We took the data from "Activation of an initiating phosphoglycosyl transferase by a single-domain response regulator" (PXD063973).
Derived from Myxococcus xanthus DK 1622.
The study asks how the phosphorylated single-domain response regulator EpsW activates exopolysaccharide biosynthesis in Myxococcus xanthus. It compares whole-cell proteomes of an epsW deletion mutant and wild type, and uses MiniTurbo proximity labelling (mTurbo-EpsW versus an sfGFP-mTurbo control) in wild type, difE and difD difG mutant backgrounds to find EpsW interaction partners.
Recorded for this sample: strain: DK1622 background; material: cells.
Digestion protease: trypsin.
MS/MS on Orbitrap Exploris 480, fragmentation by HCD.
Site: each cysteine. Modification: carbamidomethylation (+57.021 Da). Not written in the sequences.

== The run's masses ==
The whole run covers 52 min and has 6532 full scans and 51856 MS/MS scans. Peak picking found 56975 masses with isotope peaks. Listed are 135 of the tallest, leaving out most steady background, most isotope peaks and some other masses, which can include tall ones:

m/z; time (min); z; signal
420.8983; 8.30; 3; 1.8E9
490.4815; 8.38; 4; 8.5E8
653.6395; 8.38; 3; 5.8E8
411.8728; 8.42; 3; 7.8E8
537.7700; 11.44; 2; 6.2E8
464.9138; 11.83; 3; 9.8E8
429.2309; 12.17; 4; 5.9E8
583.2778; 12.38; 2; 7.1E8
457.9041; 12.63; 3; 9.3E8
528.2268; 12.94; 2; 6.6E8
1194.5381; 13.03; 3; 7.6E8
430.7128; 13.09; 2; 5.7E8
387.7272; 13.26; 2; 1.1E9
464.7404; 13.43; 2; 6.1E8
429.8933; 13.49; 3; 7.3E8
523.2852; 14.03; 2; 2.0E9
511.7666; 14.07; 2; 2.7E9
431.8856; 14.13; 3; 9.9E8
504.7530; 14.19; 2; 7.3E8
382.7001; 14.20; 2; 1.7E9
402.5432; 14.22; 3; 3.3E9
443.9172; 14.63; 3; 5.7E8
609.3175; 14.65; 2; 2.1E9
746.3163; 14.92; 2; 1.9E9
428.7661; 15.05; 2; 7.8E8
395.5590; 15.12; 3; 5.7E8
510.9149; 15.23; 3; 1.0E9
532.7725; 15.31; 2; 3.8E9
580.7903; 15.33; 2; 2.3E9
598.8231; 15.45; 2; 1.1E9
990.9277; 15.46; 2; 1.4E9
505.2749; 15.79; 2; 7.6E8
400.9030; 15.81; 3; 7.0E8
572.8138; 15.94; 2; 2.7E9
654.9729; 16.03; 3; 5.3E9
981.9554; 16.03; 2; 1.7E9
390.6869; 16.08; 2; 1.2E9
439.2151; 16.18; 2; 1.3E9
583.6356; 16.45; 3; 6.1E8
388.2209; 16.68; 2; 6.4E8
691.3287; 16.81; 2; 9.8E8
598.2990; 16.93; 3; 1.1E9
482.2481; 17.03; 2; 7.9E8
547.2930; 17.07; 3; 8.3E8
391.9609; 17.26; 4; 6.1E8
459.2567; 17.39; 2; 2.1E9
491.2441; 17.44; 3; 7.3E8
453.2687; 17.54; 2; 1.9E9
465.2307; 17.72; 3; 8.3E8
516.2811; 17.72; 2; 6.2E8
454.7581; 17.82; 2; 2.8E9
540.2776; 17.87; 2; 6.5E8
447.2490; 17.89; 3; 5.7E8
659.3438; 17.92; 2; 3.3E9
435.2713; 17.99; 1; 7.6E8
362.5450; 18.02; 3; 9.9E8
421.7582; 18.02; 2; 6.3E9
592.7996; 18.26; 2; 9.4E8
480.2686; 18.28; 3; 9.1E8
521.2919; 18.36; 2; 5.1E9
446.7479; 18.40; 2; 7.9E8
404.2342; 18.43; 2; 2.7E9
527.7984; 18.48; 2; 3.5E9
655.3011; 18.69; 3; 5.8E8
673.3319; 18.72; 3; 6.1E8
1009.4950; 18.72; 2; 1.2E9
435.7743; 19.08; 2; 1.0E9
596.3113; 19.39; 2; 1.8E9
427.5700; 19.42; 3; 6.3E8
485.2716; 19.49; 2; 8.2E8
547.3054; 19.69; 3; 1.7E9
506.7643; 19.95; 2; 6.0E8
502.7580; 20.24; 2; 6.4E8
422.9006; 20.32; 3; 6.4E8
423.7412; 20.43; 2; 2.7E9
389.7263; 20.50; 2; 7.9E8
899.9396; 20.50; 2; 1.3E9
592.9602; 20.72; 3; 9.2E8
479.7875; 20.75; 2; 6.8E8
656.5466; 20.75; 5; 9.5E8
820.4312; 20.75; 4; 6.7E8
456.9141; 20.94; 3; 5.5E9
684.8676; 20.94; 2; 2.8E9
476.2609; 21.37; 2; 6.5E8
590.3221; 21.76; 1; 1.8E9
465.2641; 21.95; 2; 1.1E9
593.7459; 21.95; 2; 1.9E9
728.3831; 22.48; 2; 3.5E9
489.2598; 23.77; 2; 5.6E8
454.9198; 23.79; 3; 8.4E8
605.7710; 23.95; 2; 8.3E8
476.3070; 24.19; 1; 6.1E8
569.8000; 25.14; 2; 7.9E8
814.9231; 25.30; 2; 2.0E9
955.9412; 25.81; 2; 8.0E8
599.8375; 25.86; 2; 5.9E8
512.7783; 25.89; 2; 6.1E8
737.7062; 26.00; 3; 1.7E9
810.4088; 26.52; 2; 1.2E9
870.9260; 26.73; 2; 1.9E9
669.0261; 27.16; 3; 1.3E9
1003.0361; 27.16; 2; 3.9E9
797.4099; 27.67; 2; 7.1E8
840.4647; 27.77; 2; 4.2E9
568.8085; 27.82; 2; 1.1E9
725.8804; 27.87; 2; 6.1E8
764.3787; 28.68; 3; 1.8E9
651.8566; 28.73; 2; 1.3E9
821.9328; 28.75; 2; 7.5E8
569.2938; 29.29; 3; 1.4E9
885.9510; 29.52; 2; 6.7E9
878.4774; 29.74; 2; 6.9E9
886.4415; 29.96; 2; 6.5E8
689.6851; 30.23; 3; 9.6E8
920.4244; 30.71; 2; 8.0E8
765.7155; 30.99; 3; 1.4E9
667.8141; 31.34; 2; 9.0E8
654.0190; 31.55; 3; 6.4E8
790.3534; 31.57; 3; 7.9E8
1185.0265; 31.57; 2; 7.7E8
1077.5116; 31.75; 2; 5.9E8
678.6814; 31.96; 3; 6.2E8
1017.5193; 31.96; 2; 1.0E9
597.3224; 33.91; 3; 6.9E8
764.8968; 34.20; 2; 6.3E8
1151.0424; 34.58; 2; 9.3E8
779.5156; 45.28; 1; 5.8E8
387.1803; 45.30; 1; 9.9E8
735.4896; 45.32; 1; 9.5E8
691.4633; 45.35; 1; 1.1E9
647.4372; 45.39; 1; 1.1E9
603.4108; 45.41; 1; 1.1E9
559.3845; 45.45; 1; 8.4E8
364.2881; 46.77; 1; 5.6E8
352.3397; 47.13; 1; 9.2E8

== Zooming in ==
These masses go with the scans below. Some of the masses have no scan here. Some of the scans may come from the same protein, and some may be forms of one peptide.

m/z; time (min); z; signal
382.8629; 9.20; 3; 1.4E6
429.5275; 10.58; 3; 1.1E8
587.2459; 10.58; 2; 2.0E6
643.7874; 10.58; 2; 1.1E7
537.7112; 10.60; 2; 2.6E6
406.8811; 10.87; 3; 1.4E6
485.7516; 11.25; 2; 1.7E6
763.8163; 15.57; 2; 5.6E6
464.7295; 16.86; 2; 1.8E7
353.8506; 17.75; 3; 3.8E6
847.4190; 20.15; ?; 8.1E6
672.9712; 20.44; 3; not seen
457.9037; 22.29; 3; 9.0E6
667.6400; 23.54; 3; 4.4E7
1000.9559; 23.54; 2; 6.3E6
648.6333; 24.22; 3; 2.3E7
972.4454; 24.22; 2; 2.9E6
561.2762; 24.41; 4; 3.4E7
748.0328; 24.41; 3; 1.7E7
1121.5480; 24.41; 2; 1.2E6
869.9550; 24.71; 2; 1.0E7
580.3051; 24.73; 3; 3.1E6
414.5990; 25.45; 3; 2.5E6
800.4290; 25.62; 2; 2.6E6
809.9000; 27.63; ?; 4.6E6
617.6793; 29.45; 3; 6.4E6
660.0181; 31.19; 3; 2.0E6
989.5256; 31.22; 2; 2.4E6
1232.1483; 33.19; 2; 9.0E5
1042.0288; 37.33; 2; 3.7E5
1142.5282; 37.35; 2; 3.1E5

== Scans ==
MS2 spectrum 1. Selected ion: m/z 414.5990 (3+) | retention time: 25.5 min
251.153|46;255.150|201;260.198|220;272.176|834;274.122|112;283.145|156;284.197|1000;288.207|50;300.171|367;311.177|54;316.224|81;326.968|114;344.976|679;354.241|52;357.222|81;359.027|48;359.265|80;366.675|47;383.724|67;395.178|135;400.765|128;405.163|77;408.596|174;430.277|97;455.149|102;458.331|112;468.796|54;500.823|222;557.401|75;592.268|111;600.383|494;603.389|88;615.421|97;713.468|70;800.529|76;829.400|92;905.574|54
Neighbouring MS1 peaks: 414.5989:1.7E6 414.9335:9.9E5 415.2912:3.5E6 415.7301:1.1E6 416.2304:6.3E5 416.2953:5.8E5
Peak assignments: y2 at 260.198; y3 at 359.265; b7-H2O 2+ at 383.724; y7 2+ at 400.765; precursor-H2O 3+ at 408.596; y4 at 458.331; y9 2+ at 500.823; y5 at 557.401; y7 at 800.529
Possible peptides: {"QLSLDKVVVLK": "very high"}
Source protein: Serine/threonine-protein kinase pkn3 (pkn3, Q9XBQ0)

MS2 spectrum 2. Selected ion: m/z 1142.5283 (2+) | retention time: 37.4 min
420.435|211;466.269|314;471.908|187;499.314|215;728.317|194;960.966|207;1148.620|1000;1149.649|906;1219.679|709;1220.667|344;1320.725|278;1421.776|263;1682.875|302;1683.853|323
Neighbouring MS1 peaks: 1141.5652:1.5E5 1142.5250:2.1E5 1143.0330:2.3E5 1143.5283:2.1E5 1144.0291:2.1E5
Peak assignments: y4 at 466.269; y11 at 1219.679; y12 at 1320.725; y13 at 1421.776; y15 at 1682.875
Possible peptides: {"DANGDECTTTAPLVELMGVYK": "high"}
Source protein: Putative lipoprotein MlpA (mlpA, P38371)

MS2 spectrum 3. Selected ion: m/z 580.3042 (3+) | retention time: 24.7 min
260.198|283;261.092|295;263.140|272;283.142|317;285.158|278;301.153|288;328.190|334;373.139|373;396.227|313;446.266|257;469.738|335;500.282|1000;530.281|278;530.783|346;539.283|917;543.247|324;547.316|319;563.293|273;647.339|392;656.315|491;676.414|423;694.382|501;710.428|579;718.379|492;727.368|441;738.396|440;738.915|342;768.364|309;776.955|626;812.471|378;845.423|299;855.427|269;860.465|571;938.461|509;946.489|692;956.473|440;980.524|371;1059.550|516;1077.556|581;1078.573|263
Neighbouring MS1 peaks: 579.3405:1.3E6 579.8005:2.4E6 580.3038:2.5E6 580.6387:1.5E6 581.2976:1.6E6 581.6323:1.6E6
Peak assignments: y2 at 260.198; b2 at 263.140; y4 at 446.266; y5-NH3 at 530.281; y10-NH3 2+ at 530.783; y10 2+ at 539.283; y5 at 547.316; y6 at 694.382; y9 at 980.524; y10-H2O at 1059.550; y10 at 1077.556
Possible peptides: {"VYSAAVAPGTQFTGELK": "high"}
Source protein: Putative lipoprotein MlpA (mlpA, P38371)

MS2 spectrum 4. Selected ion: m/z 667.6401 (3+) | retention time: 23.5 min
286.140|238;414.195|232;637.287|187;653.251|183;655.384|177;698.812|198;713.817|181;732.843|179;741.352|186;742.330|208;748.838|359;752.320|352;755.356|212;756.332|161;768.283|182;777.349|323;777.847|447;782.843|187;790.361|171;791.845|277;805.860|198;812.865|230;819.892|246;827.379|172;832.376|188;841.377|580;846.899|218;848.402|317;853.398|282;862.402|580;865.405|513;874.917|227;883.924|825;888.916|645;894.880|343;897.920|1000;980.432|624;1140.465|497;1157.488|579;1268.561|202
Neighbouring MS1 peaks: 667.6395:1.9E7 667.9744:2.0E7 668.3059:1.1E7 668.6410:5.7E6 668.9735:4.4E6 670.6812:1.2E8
Peak assignments: internal-IDG at 286.140; y14-H2O 2+ at 742.330; b13 2+ at 748.838; b7 at 752.320; b14 2+ at 777.349; b14 2+ isotope at 777.847; b16-H2O 2+ at 853.398; b16 2+ at 862.402; b8 at 865.405; b17-H2O 2+ at 888.916; y17 2+ at 894.880; b17 2+ at 897.920; b9 at 980.432; b10 at 1140.465; b11 at 1268.561
Possible peptides: {"LVDGDHDIDCKIDGIGAMG": "very high"}
Source protein: Protein YjdM (MXAN_6155, Q1CZ87)

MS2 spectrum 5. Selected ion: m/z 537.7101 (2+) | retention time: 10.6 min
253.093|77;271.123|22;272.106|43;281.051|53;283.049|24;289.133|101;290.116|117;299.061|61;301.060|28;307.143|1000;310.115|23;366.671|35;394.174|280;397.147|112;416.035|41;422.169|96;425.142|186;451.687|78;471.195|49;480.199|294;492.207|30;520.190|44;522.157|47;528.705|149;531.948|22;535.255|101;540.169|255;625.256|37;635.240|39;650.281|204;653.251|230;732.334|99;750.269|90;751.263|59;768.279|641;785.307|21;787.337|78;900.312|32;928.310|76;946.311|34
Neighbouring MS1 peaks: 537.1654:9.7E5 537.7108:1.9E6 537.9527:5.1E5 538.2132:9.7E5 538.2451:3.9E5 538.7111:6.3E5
Peak assignments: internal-DH at 253.093; y2-H2O at 289.133; y2-NH3 at 290.116; y2 at 307.143; internal-GDH at 310.115; y6 2+ at 394.174; a4 at 397.147; y3 at 422.169; b4 at 425.142; y7 2+ at 451.687; y8-H2O 2+ at 471.195; y8 2+ at 480.199; b5-H2O at 522.157; precursor-H2O 2+ at 528.705; y4 at 535.255; b5 at 540.169; a6 at 625.256; b6-H2O at 635.240; y5 at 650.281; b6 at 653.251; b7-H2O at 750.269; b7 at 768.279; y6 at 787.337; a8 at 900.312; b8 at 928.310
Possible peptides: {"DGDHDIDCK": "very high"}
Source protein: Protein YjdM (MXAN_6155, Q1CZ87)

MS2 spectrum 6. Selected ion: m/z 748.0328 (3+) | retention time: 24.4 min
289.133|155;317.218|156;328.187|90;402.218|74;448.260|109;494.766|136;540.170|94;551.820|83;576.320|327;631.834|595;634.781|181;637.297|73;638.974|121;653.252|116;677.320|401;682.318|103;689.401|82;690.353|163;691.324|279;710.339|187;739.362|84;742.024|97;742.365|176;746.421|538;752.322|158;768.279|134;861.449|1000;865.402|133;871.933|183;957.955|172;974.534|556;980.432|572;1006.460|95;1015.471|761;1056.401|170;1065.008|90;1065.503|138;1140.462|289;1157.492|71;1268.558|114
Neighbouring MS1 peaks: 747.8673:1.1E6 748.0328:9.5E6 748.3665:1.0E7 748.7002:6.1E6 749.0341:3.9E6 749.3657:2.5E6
Against scan 4, this peptide measures about 241.18 Da heavier. The peaks in common include that scan's b7, b8, b9, b10 and b11. Moved by the same mass, divided by the ion's charge: scan 4's y17 2+ to 1015.471 (y19 2+ here).
Peak assignments: internal-CK at 289.133; y3 at 317.218; b3 at 328.187; internal-CKI at 402.218; y4 at 448.260; y11 2+ at 551.820; y6 at 576.320; y12 2+ at 631.834; b11 2+ at 634.781; b6 at 637.297; y18 3+ at 638.974; y19 3+ at 677.320; b12-H2O 2+ at 682.318; y7 at 689.401; b12 2+ at 691.324; y20 3+ at 710.339; precursor-H2O 3+ at 742.024; precursor-NH3 3+ at 742.365; y8 at 746.421; b7 at 752.322; y9 at 861.449; b8 at 865.402; y16 2+ at 871.933; y18 2+ at 957.955; y10 at 974.534; b9 at 980.432; y19-H2O 2+ at 1006.460; y19 2+ at 1015.471; y20 2+ at 1065.008; y20 2+ isotope at 1065.503; b10 at 1140.462; b11 at 1268.558
Possible peptides: {"LVDGDHDIDCKIDGIGAMGLK": "very high"}
Source protein: Protein YjdM (MXAN_6155, Q1CZ87)

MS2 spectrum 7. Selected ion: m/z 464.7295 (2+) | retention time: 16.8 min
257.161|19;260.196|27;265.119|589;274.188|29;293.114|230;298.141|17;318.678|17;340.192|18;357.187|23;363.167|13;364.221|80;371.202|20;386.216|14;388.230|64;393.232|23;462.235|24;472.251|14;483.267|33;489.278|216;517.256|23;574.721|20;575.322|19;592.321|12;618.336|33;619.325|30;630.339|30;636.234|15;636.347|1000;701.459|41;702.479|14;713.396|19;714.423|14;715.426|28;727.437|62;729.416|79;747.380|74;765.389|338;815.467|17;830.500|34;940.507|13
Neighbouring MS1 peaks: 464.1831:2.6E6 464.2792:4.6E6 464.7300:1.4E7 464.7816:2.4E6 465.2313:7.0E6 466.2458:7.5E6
Peak assignments: y2-NH3 at 257.161; a2 at 265.119; y2 at 274.188; b2 at 293.114; y5 2+ at 318.678; internal-FTN at 363.167; y3-NH3 at 371.202; y3 at 388.230; internal-FTNV at 462.235; y4-NH3 at 472.251; y4 at 489.278; y5-H2O at 618.336; y5-NH3 at 619.325; y5 at 636.347; y6-H2O at 747.380; y6 at 765.389
Possible peptides: {"YEFTNVR": "very high"}
Source protein: Putative lipoprotein MlpA (mlpA, P38371)

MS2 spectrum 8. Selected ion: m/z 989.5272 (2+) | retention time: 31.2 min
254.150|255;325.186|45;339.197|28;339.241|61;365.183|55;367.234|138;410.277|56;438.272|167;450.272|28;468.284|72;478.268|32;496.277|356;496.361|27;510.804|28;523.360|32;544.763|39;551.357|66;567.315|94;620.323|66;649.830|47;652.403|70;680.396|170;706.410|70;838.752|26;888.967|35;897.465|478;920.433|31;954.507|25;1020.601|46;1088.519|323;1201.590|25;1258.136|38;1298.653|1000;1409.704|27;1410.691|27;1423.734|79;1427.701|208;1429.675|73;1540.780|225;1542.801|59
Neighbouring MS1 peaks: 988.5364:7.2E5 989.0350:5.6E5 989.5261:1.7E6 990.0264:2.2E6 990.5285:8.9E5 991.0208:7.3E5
Peak assignments: internal-PGV at 254.150; internal-LPGV at 367.234; a5 at 410.277; b5 at 438.272; internal-PGVLE at 496.277; a6 at 523.360; y11 2+ at 544.763; b6 at 551.357; y6 at 620.323; y13 2+ at 649.830; a7 at 652.403; b7 at 680.396; y18 2+ at 897.465; y9 at 920.433; y11 at 1088.519; y12 at 1201.590; y13 at 1298.653; y14-H2O at 1409.704; y14 at 1427.701; y15 at 1540.780; b16-H2O at 1542.801
Possible peptides: {"ALPGVLEPLPANADAMAATR": "high"}
Source protein: Serine/threonine-protein kinase pkn3 (pkn3, Q9XBQ0)

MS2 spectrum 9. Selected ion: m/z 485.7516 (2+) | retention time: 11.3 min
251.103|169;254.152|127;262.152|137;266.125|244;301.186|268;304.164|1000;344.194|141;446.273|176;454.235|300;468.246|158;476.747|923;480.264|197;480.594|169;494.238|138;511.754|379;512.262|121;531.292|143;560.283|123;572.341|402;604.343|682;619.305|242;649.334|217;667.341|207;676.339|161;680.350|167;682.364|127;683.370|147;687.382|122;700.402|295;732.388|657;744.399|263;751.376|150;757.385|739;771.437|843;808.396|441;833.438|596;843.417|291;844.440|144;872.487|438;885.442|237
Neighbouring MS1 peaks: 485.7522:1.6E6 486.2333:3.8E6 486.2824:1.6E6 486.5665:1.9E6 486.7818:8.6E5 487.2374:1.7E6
Peak assignments: y2 at 304.164; precursor-H2O 2+ at 476.747; y5 at 619.305; b6-H2O at 649.334; b6 at 667.341; y6 at 732.388; y7 at 833.438
Possible peptides: {"HTLLSDER": "very high"}
Source protein: Serine/threonine-protein kinase pkn3 (pkn3, Q9XBQ0)
Probably mixed in: YGM(+15.99)GTAISR, charge 2, m/z 486.23; its peaks: y2 at 262.152; y4 at 446.273; y6 at 604.343; y7 at 751.376; y8 at 808.396

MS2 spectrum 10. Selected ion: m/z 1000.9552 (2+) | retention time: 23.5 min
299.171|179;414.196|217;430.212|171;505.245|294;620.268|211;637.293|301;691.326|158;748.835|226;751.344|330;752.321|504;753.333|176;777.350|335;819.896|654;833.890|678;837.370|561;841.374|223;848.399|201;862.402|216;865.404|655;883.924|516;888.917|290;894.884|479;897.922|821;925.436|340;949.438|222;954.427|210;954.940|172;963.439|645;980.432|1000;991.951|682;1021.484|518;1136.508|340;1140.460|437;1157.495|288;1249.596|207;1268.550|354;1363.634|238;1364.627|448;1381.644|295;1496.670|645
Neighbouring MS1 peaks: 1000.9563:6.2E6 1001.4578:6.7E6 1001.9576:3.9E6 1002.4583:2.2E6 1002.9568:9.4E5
Same neutral mass as scan 4, at another charge and at about the same time. Shared peaks include that scan's b9, b10, b11, b13 2+, b14 2+, b16 2+, b17 2+ and y17 2+.
Peak assignments: internal-GIGA at 299.171; y6 at 505.245; y7 at 620.268; b6 at 637.293; b12 2+ at 691.326; b13 2+ at 748.835; y14 2+ at 751.344; b7 at 752.321; b14 2+ at 777.350; b15 2+ at 833.890; y16 2+ at 837.370; b16 2+ at 862.402; b8 at 865.404; b17-H2O 2+ at 888.917; y17 2+ at 894.884; b17 2+ at 897.922; b18-H2O 2+ at 954.427; b18 2+ at 963.439; b9 at 980.432; precursor-H2O 2+ at 991.951; y10 at 1021.484; y11 at 1136.508; b10 at 1140.460; y12 at 1249.596; b11 at 1268.550; b12-H2O at 1363.634; y13 at 1364.627; b12 at 1381.644; b13 at 1496.670
Possible peptides: {"LVDGDHDIDCKIDGIGAMG": "very high"}
Source protein: Protein YjdM (MXAN_6155, Q1CZ87)

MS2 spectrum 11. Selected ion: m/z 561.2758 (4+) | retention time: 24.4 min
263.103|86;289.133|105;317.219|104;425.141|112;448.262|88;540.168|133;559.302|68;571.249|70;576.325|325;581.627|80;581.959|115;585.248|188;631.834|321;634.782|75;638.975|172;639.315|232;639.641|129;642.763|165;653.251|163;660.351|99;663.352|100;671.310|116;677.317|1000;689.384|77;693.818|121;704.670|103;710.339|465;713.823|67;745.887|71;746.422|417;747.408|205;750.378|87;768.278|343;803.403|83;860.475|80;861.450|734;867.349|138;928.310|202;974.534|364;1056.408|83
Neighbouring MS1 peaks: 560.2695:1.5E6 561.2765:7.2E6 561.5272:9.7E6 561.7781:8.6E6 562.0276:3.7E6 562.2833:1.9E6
The same neutral mass as scan 6, in a different charge state and at about the same time. The peaks in common include scan 6's y4, y8, y9, y10, y12 2+, y18 3+, y19 3+ and y20 3+.
Peak assignments: internal-CK at 289.133; y3 at 317.219; internal-DGDH at 425.141; y4 at 448.262; y16 3+ at 581.627; y16 3+ isotope at 581.959; y12 2+ at 631.834; b11 2+ at 634.782; y18 3+ at 638.975; y18 3+ isotope at 639.315; y19 3+ at 677.317; y20 3+ at 710.339; y14 2+ at 745.887; y8 at 746.422; y15 2+ at 803.403; y9 at 861.450; y10 at 974.534
Possible peptides: {"LVDGDHDIDCKIDGIGAMGLK": "very high"}
Source protein: Protein YjdM (MXAN_6155, Q1CZ87)

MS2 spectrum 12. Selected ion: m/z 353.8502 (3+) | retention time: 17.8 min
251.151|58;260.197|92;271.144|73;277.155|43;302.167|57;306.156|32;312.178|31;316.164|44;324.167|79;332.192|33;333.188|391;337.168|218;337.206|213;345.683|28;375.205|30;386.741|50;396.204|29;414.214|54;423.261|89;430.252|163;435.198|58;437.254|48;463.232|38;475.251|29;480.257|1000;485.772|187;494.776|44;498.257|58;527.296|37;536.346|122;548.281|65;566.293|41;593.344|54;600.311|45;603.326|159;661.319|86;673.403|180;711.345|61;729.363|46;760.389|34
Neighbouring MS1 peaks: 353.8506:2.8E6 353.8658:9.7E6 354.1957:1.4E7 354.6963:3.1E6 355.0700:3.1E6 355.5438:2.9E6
Peak assignments: y2 at 312.178; y3 at 498.257; y4 at 661.319; y5 at 760.389
Possible peptides: {"LGEVYWHR": "high"}
Source protein: Serine/threonine-protein kinase pkn3 (pkn3, Q9XBQ0)

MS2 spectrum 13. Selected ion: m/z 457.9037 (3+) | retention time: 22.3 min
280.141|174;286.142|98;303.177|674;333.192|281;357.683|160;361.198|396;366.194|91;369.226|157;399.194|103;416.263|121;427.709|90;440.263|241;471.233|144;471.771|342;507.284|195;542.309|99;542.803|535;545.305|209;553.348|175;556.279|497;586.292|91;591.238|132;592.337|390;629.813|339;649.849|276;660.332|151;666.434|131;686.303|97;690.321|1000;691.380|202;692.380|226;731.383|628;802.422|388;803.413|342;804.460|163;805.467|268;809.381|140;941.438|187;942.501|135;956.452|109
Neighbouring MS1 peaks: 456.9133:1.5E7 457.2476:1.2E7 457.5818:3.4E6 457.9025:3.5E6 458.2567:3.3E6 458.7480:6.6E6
Peak assignments: y2 at 303.177; y6 2+ at 399.194; y7 2+ at 427.709; y10 2+ at 556.279; y11 2+ at 629.813; y5 at 660.332; y8 at 941.438
Possible peptides: {"IFGLSGHELDQR": "very high"}
Source protein: PilH (pilH, O30385)

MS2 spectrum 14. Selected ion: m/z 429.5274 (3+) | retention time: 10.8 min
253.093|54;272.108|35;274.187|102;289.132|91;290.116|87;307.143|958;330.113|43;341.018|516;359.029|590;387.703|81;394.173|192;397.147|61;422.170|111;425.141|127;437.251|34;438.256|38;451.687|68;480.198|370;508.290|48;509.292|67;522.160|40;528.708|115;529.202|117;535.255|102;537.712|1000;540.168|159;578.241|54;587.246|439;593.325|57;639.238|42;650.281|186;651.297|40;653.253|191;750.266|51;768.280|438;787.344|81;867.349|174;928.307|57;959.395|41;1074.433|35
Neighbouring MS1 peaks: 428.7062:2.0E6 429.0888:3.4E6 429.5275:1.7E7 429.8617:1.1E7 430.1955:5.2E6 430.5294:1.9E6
Compared with scan 5, this peptide measures about 212.15 Da heavier. The two peak together, so the shorter may have broken off the longer in the ion source. The peaks in common include scan 5's y2, y3, y4, y5, y6, y6 2+, y7 2+ and y8 2+.
Peak assignments: internal-DH at 253.093; y2-H2O at 289.132; y2-NH3 at 290.116; y2 at 307.143; y6 2+ at 394.173; y3 at 422.170; internal-DGDH at 425.141; y7 2+ at 451.687; y8 2+ at 480.198; y9-H2O 2+ at 528.708; y9-NH3 2+ at 529.202; y4 at 535.255; y9 2+ at 537.712; y10-H2O 2+ at 578.241; y10 2+ at 587.246; y5 at 650.281; y6 at 787.344; y8 at 959.395
Possible peptides: {"LVDGDHDIDCK": "very high"}
Source protein: Protein YjdM (MXAN_6155, Q1CZ87)

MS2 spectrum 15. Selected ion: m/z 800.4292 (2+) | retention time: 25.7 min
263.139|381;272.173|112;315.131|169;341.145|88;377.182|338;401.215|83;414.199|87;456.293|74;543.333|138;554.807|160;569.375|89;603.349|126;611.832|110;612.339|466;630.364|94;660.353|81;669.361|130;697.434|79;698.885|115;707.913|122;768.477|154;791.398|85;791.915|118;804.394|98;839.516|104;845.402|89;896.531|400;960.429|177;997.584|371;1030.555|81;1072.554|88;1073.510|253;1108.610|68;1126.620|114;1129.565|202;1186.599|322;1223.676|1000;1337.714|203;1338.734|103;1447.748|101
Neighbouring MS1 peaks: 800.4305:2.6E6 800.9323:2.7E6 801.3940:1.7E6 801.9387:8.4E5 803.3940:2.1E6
Peak assignments: b2 at 263.139; y2 at 272.173; internal-NPE at 341.145; b3 at 377.182; y4 at 456.293; y11-H2O 2+ at 554.807; y5 at 569.375; y12 2+ at 612.339; y13-H2O 2+ at 660.353; y13 2+ at 669.361; y6 at 697.434; y7 at 768.477; precursor-NH3 2+ at 791.915; y8 at 839.516; y9 at 896.531; y10 at 997.584; y11-H2O at 1108.610; y11 at 1126.620; y12 at 1223.676; y13 at 1337.714
Possible peptides: {"YVNPETGAAQLALRP": "very high"}
Source protein: Putative lipoprotein MlpA (mlpA, P38371)

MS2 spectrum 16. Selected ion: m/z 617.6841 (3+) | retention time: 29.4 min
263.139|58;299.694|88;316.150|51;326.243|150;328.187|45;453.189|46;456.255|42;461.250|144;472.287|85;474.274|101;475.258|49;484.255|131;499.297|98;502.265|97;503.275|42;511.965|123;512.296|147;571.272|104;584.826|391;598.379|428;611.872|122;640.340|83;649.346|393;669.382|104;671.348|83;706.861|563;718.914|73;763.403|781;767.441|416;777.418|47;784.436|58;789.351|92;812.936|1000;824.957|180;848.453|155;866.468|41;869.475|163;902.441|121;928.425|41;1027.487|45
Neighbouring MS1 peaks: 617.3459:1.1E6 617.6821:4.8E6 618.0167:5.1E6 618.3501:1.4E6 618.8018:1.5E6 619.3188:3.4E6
Peak assignments: y5 2+ at 299.694; b3 at 326.243; internal-VLD at 328.187; internal-PTSGLD at 571.272; y11 2+ at 584.826; y5 at 598.379; y12-H2O 2+ at 640.340; y12 2+ at 649.346; y13 2+ at 706.861; y14 2+ at 763.403; y15 2+ at 812.936; y16 2+ at 869.475
Possible peptides: {"LLVLDEPTSGLDPLGRR": "high"}
Source protein: PilH (pilH, O30385)

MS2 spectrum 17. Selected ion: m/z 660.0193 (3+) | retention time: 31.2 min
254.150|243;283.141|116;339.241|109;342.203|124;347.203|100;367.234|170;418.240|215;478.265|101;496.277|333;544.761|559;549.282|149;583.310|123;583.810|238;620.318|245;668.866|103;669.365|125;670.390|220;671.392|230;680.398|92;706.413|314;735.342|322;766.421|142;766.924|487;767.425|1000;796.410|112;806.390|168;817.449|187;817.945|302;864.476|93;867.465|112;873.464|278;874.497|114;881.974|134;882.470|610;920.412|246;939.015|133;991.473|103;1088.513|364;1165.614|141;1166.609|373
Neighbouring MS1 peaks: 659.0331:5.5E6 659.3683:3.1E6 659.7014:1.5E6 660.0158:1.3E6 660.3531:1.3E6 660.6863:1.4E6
The same neutral mass as scan 8, in a different charge state and at about the same time. Recurring here: that scan's b7, y6, y9, y11 and y11 2+.
Peak assignments: internal-PGV at 254.150; internal-PAN at 283.141; internal-VLE at 342.203; y3 at 347.203; internal-LPGV at 367.234; y4 at 418.240; internal-PGVLE at 496.277; y11 2+ at 544.761; y5 at 549.282; y6 at 620.318; b7 at 680.398; y7 at 735.342; y8 at 806.390; y9 at 920.412; y10 at 991.473; y11 at 1088.513
Possible peptides: {"ALPGVLEPLPANADAMAATR": "very high"}
Source protein: Serine/threonine-protein kinase pkn3 (pkn3, Q9XBQ0)

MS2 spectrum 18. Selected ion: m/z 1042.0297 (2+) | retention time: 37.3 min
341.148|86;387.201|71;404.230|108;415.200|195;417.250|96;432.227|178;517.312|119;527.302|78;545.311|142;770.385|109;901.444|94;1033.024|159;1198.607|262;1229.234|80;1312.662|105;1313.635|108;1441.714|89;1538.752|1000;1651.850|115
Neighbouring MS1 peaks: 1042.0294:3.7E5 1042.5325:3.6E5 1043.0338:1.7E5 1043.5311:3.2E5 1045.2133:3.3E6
Peak assignments: internal-PEN at 341.148; a4 at 404.230; b4-NH3 at 415.200; internal-VGFL at 417.250; b4 at 432.227; b5-H2O at 527.302; b5 at 545.311; y7 at 901.444; precursor-H2O 2+ at 1033.024; y10 at 1198.607; y11 at 1312.662; y12 at 1441.714; y13 at 1538.752; y14 at 1651.850
Possible peptides: {"QVGFLPENPSLYEYLTGR": "high"}
Source protein: PilH (pilH, O30385)

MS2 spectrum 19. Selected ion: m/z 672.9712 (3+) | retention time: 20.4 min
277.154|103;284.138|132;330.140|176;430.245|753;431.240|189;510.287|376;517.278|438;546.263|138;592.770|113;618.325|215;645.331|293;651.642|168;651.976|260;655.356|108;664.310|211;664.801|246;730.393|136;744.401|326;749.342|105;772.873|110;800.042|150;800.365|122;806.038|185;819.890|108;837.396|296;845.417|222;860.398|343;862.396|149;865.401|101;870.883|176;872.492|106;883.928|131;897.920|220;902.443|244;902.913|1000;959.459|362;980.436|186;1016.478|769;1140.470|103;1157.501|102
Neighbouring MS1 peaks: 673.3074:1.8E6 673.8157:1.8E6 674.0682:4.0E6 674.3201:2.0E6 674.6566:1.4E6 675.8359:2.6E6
Compared with scan 4, this peptide measures about 15.99 Da heavier. Shared peaks include that scan's b8, b9, b10, b16 2+ and b17 2+.
Peak assignments: precursor-CH4SO 3+ at 651.642; precursor-CH4SO 3+ isotope at 651.976; y8 at 749.342; b16 2+ at 862.396; b8 at 865.401; b17 2+ at 897.920; b9 at 980.436; b10 at 1140.470
Possible peptides: {"LVDGDHDIDCKIDGIGAM(+15.99)G": "high"}
Source protein: Protein YjdM (MXAN_6155, Q1CZ87)

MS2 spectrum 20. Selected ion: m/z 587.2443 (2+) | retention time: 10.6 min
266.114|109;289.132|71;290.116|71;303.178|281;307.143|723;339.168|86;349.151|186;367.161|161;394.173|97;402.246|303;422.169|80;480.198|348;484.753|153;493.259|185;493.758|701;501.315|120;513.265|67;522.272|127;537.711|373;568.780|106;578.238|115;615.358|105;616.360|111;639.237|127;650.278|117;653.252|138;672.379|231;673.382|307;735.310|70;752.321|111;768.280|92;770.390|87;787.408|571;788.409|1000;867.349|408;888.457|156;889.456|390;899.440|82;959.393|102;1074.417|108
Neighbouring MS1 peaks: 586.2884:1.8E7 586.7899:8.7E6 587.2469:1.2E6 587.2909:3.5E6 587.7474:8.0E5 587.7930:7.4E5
Relative to scan 5, the neutral mass is about 99.07 Da heavier. The two peak together, so the shorter may have broken off the longer in the ion source. Shared peaks include that scan's y2, y3, y5, y6 2+ and y8 2+. Moved by the same mass: that scan's b5 to 639.237 (b6 here), b6 to 752.321 (b7 here), b7 to 867.349 (b8 here).
Peak assignments: y2-H2O at 289.132; y2-NH3 at 290.116; y2 at 307.143; y6 2+ at 394.173; y3 at 422.169; y8 2+ at 480.198; y9 2+ at 537.711; precursor-H2O 2+ at 578.238; b6 at 639.237; y5 at 650.278; b7 at 752.321; b8 at 867.349; y8 at 959.393; y9 at 1074.417
Possible peptides: {"VDGDHDIDCK": "very high"}
Source protein: Protein YjdM (MXAN_6155, Q1CZ87)

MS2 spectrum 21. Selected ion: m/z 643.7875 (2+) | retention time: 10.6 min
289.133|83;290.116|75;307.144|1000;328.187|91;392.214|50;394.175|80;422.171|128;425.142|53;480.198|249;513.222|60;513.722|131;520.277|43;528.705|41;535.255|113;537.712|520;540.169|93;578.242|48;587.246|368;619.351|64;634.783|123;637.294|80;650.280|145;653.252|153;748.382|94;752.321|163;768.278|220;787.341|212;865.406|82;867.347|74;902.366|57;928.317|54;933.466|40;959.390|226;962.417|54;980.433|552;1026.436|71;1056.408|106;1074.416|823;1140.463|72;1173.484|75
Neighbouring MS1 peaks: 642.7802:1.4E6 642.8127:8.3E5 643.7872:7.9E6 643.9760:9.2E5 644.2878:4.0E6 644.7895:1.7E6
Same neutral mass as scan 14, in a different charge state and at about the same time. The peaks in common include that scan's y4, y5, y6, y6 2+, y8, y8 2+, y9 2+ and y10 2+.
Peak assignments: y2-H2O at 289.133; y2-NH3 at 290.116; y2 at 307.144; b3 at 328.187; y6 2+ at 394.175; y3 at 422.171; internal-DGDH at 425.142; y8 2+ at 480.198; y9-H2O 2+ at 528.705; y4 at 535.255; y9 2+ at 537.712; y10-H2O 2+ at 578.242; y10 2+ at 587.246; precursor-H2O 2+ at 634.783; b6 at 637.294; y5 at 650.280; b7 at 752.321; y6 at 787.341; b8 at 865.406; y7 at 902.366; y8 at 959.390; b9-H2O at 962.417; b9 at 980.433; y9-H2O at 1056.408; y9 at 1074.416; b10 at 1140.463; y10 at 1173.484
Possible peptides: {"LVDGDHDIDCK": "very high"}
Source protein: Protein YjdM (MXAN_6155, Q1CZ87)

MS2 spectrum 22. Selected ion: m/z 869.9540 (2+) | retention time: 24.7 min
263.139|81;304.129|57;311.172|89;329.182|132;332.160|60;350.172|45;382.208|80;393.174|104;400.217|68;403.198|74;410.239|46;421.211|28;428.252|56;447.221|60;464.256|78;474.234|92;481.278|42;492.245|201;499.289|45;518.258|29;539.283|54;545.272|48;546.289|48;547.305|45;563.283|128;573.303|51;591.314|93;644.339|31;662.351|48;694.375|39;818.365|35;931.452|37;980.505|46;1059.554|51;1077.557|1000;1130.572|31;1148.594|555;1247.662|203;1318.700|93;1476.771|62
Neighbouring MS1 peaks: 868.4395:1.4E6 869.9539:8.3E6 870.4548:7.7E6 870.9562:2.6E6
The same neutral mass as scan 3, at another charge and at about the same time. Recurring here: scan 3's b2, y5, y6, y9, y10 and y10 2+.
Peak assignments: b2 at 263.139; internal-SAAV at 329.182; b3-H2O at 332.160; b3 at 350.172; internal-YSAA at 393.174; b4-H2O at 403.198; b4 at 421.211; y4-H2O at 428.252; b5-H2O at 474.234; b5 at 492.245; y10 2+ at 539.283; y5 at 547.305; b6-H2O at 573.303; b6 at 591.314; b7-H2O at 644.339; b7 at 662.351; y6 at 694.375; y9 at 980.505; y10-H2O at 1059.554; y10 at 1077.557; y11 at 1148.594; y12 at 1247.662; y13 at 1318.700; y15 at 1476.771
Possible peptides: {"VYSAAVAPGTQFTGELK": "very high"}
Source protein: Putative lipoprotein MlpA (mlpA, P38371)

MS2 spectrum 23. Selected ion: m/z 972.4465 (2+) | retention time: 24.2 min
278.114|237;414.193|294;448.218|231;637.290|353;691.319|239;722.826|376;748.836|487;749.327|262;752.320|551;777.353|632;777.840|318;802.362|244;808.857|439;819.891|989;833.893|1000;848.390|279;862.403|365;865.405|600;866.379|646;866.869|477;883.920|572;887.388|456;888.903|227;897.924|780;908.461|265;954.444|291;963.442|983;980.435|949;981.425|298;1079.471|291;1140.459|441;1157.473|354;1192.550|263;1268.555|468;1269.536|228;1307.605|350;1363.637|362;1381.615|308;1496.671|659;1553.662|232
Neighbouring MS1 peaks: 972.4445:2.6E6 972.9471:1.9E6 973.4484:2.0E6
Against scan 10, the neutral mass is about 57.02 Da lighter. Shared peaks include that scan's b12, b12 2+, b13, b13 2+, b14 2+, b15 2+, b16 2+ and b17 2+. Moved by the same mass, divided by the ion's charge: that scan's y6 to 448.218 (y5 here), y11 to 1079.471 (y10 here), y13 to 1307.605 (y12 here), y14 2+ to 722.826 (y13 2+ here), y16 2+ to 808.857 (y15 2+ here).
Peak assignments: y3 at 278.114; y5 at 448.218; b6 at 637.290; b12 2+ at 691.319; y13 2+ at 722.826; b13 2+ at 748.836; b7 at 752.320; b14 2+ at 777.353; y15 2+ at 808.857; b15 2+ at 833.893; b16 2+ at 862.403; b8 at 865.405; y16 2+ at 866.379; b17-H2O 2+ at 888.903; b17 2+ at 897.924; precursor-H2O 2+ at 963.442; b9 at 980.435; y10 at 1079.471; b10 at 1140.459; y11 at 1192.550; b11 at 1268.555; y12 at 1307.605; b12-H2O at 1363.637; b12 at 1381.615; b13 at 1496.671; b14 at 1553.662
Possible peptides: {"LVDGDHDIDCKIDGIGAM": "very high"}
Source protein: Protein YjdM (MXAN_6155, Q1CZ87)

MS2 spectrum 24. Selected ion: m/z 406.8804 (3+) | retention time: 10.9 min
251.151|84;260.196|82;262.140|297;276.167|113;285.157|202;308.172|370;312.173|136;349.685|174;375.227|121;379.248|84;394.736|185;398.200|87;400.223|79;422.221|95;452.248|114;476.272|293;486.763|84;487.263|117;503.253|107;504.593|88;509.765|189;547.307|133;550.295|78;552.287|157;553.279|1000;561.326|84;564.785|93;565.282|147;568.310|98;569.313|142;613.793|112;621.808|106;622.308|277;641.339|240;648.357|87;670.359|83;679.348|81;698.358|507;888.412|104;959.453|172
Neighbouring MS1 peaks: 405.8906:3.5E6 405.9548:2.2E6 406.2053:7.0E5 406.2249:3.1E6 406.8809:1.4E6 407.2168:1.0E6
Peak assignments: nothing assigned
Possible peptides: unidentified

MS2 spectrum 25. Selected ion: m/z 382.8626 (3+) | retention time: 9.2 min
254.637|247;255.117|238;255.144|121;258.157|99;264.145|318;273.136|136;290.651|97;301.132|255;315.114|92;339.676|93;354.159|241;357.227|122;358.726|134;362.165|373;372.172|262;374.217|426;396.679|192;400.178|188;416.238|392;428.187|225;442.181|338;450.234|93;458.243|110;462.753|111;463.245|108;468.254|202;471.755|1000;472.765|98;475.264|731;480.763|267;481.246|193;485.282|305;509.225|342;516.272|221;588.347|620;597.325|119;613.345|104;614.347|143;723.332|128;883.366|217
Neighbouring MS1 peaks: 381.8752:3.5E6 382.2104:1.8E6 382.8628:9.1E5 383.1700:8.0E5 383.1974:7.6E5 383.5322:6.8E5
Peak assignments: y6 2+ at 358.726; y3 at 374.217; y7 2+ at 416.238; y4-NH3 at 458.243; y8-H2O 2+ at 471.755; y4 at 475.264; y8 2+ at 480.763; y9 2+ at 516.272; y5 at 588.347
Possible peptides: {"DAEDKLTQAR": "very high"}
Source protein: Uncharacterized protein (MXAN_2721, Q1D8T5)

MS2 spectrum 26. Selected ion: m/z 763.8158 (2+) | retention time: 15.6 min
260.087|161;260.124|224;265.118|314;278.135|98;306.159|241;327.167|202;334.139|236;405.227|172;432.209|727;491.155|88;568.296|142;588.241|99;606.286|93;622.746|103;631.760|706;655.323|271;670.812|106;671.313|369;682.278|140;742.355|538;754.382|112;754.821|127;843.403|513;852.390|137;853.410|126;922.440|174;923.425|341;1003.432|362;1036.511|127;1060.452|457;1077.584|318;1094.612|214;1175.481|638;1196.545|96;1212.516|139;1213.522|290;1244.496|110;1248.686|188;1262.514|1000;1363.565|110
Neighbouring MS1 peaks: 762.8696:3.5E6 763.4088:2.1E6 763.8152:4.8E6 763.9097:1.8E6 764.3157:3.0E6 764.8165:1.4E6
Peak assignments: internal-SN(+0.98)G at 260.087; b2 at 265.118; y2 at 306.159; b3-H2O at 334.139; y3 at 405.227; y4 at 568.296; y10 2+ at 588.241; y11 2+ at 631.760; y5 at 655.323; y12 2+ at 682.278; y6 at 742.355; y7 at 843.403; y8 at 1003.432; y9 at 1060.452; y10 at 1175.481; y11-H2O at 1244.496; y11 at 1262.514; y12 at 1363.565
Possible peptides: {"YTSN(+0.98)GCTSSYVMR": "very high"}
Source protein: Putative lipoprotein MlpA (mlpA, P38371)

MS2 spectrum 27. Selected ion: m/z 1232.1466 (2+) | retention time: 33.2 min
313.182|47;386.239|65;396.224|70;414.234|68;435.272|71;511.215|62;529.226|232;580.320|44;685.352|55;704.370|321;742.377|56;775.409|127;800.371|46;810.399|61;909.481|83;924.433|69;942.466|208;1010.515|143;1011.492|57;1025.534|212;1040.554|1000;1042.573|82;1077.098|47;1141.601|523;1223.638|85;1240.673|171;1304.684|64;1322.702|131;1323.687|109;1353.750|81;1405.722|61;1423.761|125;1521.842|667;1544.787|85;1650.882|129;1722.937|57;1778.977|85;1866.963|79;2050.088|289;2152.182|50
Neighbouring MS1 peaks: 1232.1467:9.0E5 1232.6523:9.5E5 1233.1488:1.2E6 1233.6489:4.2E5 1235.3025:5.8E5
Peak assignments: b4 at 313.182; a5 at 386.239; b5-H2O at 396.224; b5 at 414.234; y3 at 435.272; internal-PSSGAE at 529.226; b7-H2O at 580.320; b8 at 685.352; y6 at 704.370; b9 at 742.377; y7 at 775.409; b11-H2O at 924.433; b11 at 942.466; y21 2+ at 1025.534; y10 at 1040.554; y11 at 1141.601; b14 at 1223.638; y12 at 1240.673; b15-H2O at 1304.684; b15 at 1322.702; y13 at 1353.750; b16-H2O at 1405.722; b16 at 1423.761; y15 at 1521.842; y16 at 1650.882; y18 at 1778.977; y21 at 2050.088
Possible peptides: {"AAGLTPSSGAEPALVTPPAAPGDFLR": "very high"}
Source protein: Uncharacterized protein (MXAN_2721, Q1D8T5)

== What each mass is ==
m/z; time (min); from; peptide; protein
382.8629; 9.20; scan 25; DAEDKLTQAR; Uncharacterized protein (Q1D8T5)
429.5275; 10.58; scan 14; LVDGDHDIDCK; Protein YjdM (Q1CZ87)
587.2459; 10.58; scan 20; VDGDHDIDCK; Protein YjdM (Q1CZ87)
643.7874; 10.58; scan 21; LVDGDHDIDCK; Protein YjdM (Q1CZ87)
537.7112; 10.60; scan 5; DGDHDIDCK; Protein YjdM (Q1CZ87)
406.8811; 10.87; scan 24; unassigned; -
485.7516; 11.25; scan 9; HTLLSDER; pkn3
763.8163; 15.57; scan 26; YTSN(+0.98)GCTSSYVMR; mlpA
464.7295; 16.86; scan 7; YEFTNVR; mlpA
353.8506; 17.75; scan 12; LGEVYWHR; pkn3
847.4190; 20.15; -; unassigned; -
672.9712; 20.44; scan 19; LVDGDHDIDCKIDGIGAM(+15.99)G; Protein YjdM (Q1CZ87)
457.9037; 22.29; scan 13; IFGLSGHELDQR; pilH
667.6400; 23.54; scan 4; LVDGDHDIDCKIDGIGAMG; Protein YjdM (Q1CZ87)
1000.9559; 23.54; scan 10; LVDGDHDIDCKIDGIGAMG; Protein YjdM (Q1CZ87)
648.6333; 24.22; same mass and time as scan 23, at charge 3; LVDGDHDIDCKIDGIGAM; Protein YjdM (Q1CZ87)
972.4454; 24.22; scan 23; LVDGDHDIDCKIDGIGAM; Protein YjdM (Q1CZ87)
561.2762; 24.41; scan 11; LVDGDHDIDCKIDGIGAMGLK; Protein YjdM (Q1CZ87)
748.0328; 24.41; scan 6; LVDGDHDIDCKIDGIGAMGLK; Protein YjdM (Q1CZ87)
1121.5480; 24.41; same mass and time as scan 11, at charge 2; LVDGDHDIDCKIDGIGAMGLK; Protein YjdM (Q1CZ87)
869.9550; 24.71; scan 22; VYSAAVAPGTQFTGELK; mlpA
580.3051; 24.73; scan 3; VYSAAVAPGTQFTGELK; mlpA
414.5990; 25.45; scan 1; QLSLDKVVVLK; pkn3
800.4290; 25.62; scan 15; YVNPETGAAQLALRP; mlpA
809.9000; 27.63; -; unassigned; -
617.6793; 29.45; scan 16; LLVLDEPTSGLDPLGRR; pilH
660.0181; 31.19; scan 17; ALPGVLEPLPANADAMAATR; pkn3
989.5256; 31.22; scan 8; ALPGVLEPLPANADAMAATR; pkn3
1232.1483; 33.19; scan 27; AAGLTPSSGAEPALVTPPAAPGDFLR; Uncharacterized protein (Q1D8T5)
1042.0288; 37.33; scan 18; QVGFLPENPSLYEYLTGR; pilH
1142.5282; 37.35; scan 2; DANGDECTTTAPLVELMGVYK; mlpA

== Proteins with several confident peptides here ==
- Scans 1, 8, 9, 12 and 17: 4 peptides of Serine/threonine-protein kinase pkn3 (pkn3, Q9XBQ0). These scans cover residues 37-47, 51-58, 344-363 and 498-505 of its 547 residues.
- Scans 2, 3, 7, 15, 22 and 26: 5 peptides of Putative lipoprotein MlpA (mlpA, P38371). These scans cover residues 51-86 and 145-181 of its 236 residues.
- Scans 4, 5, 6, 10, 11, 14, 19, 20, 21 and 23: 6 peptides of Protein YjdM (MXAN_6155, Q1CZ87). These scans cover residues 86-106 of its 113 residues.
- Scans 13, 16 and 18: 3 peptides of PilH (pilH, O30385). These scans cover residues 91-108, 117-128 and 169-185 of its 326 residues.
- Scans 25 and 27: 2 peptides of Uncharacterized protein (MXAN_2721, Q1D8T5). These scans cover residues 75-110 of its 307 residues.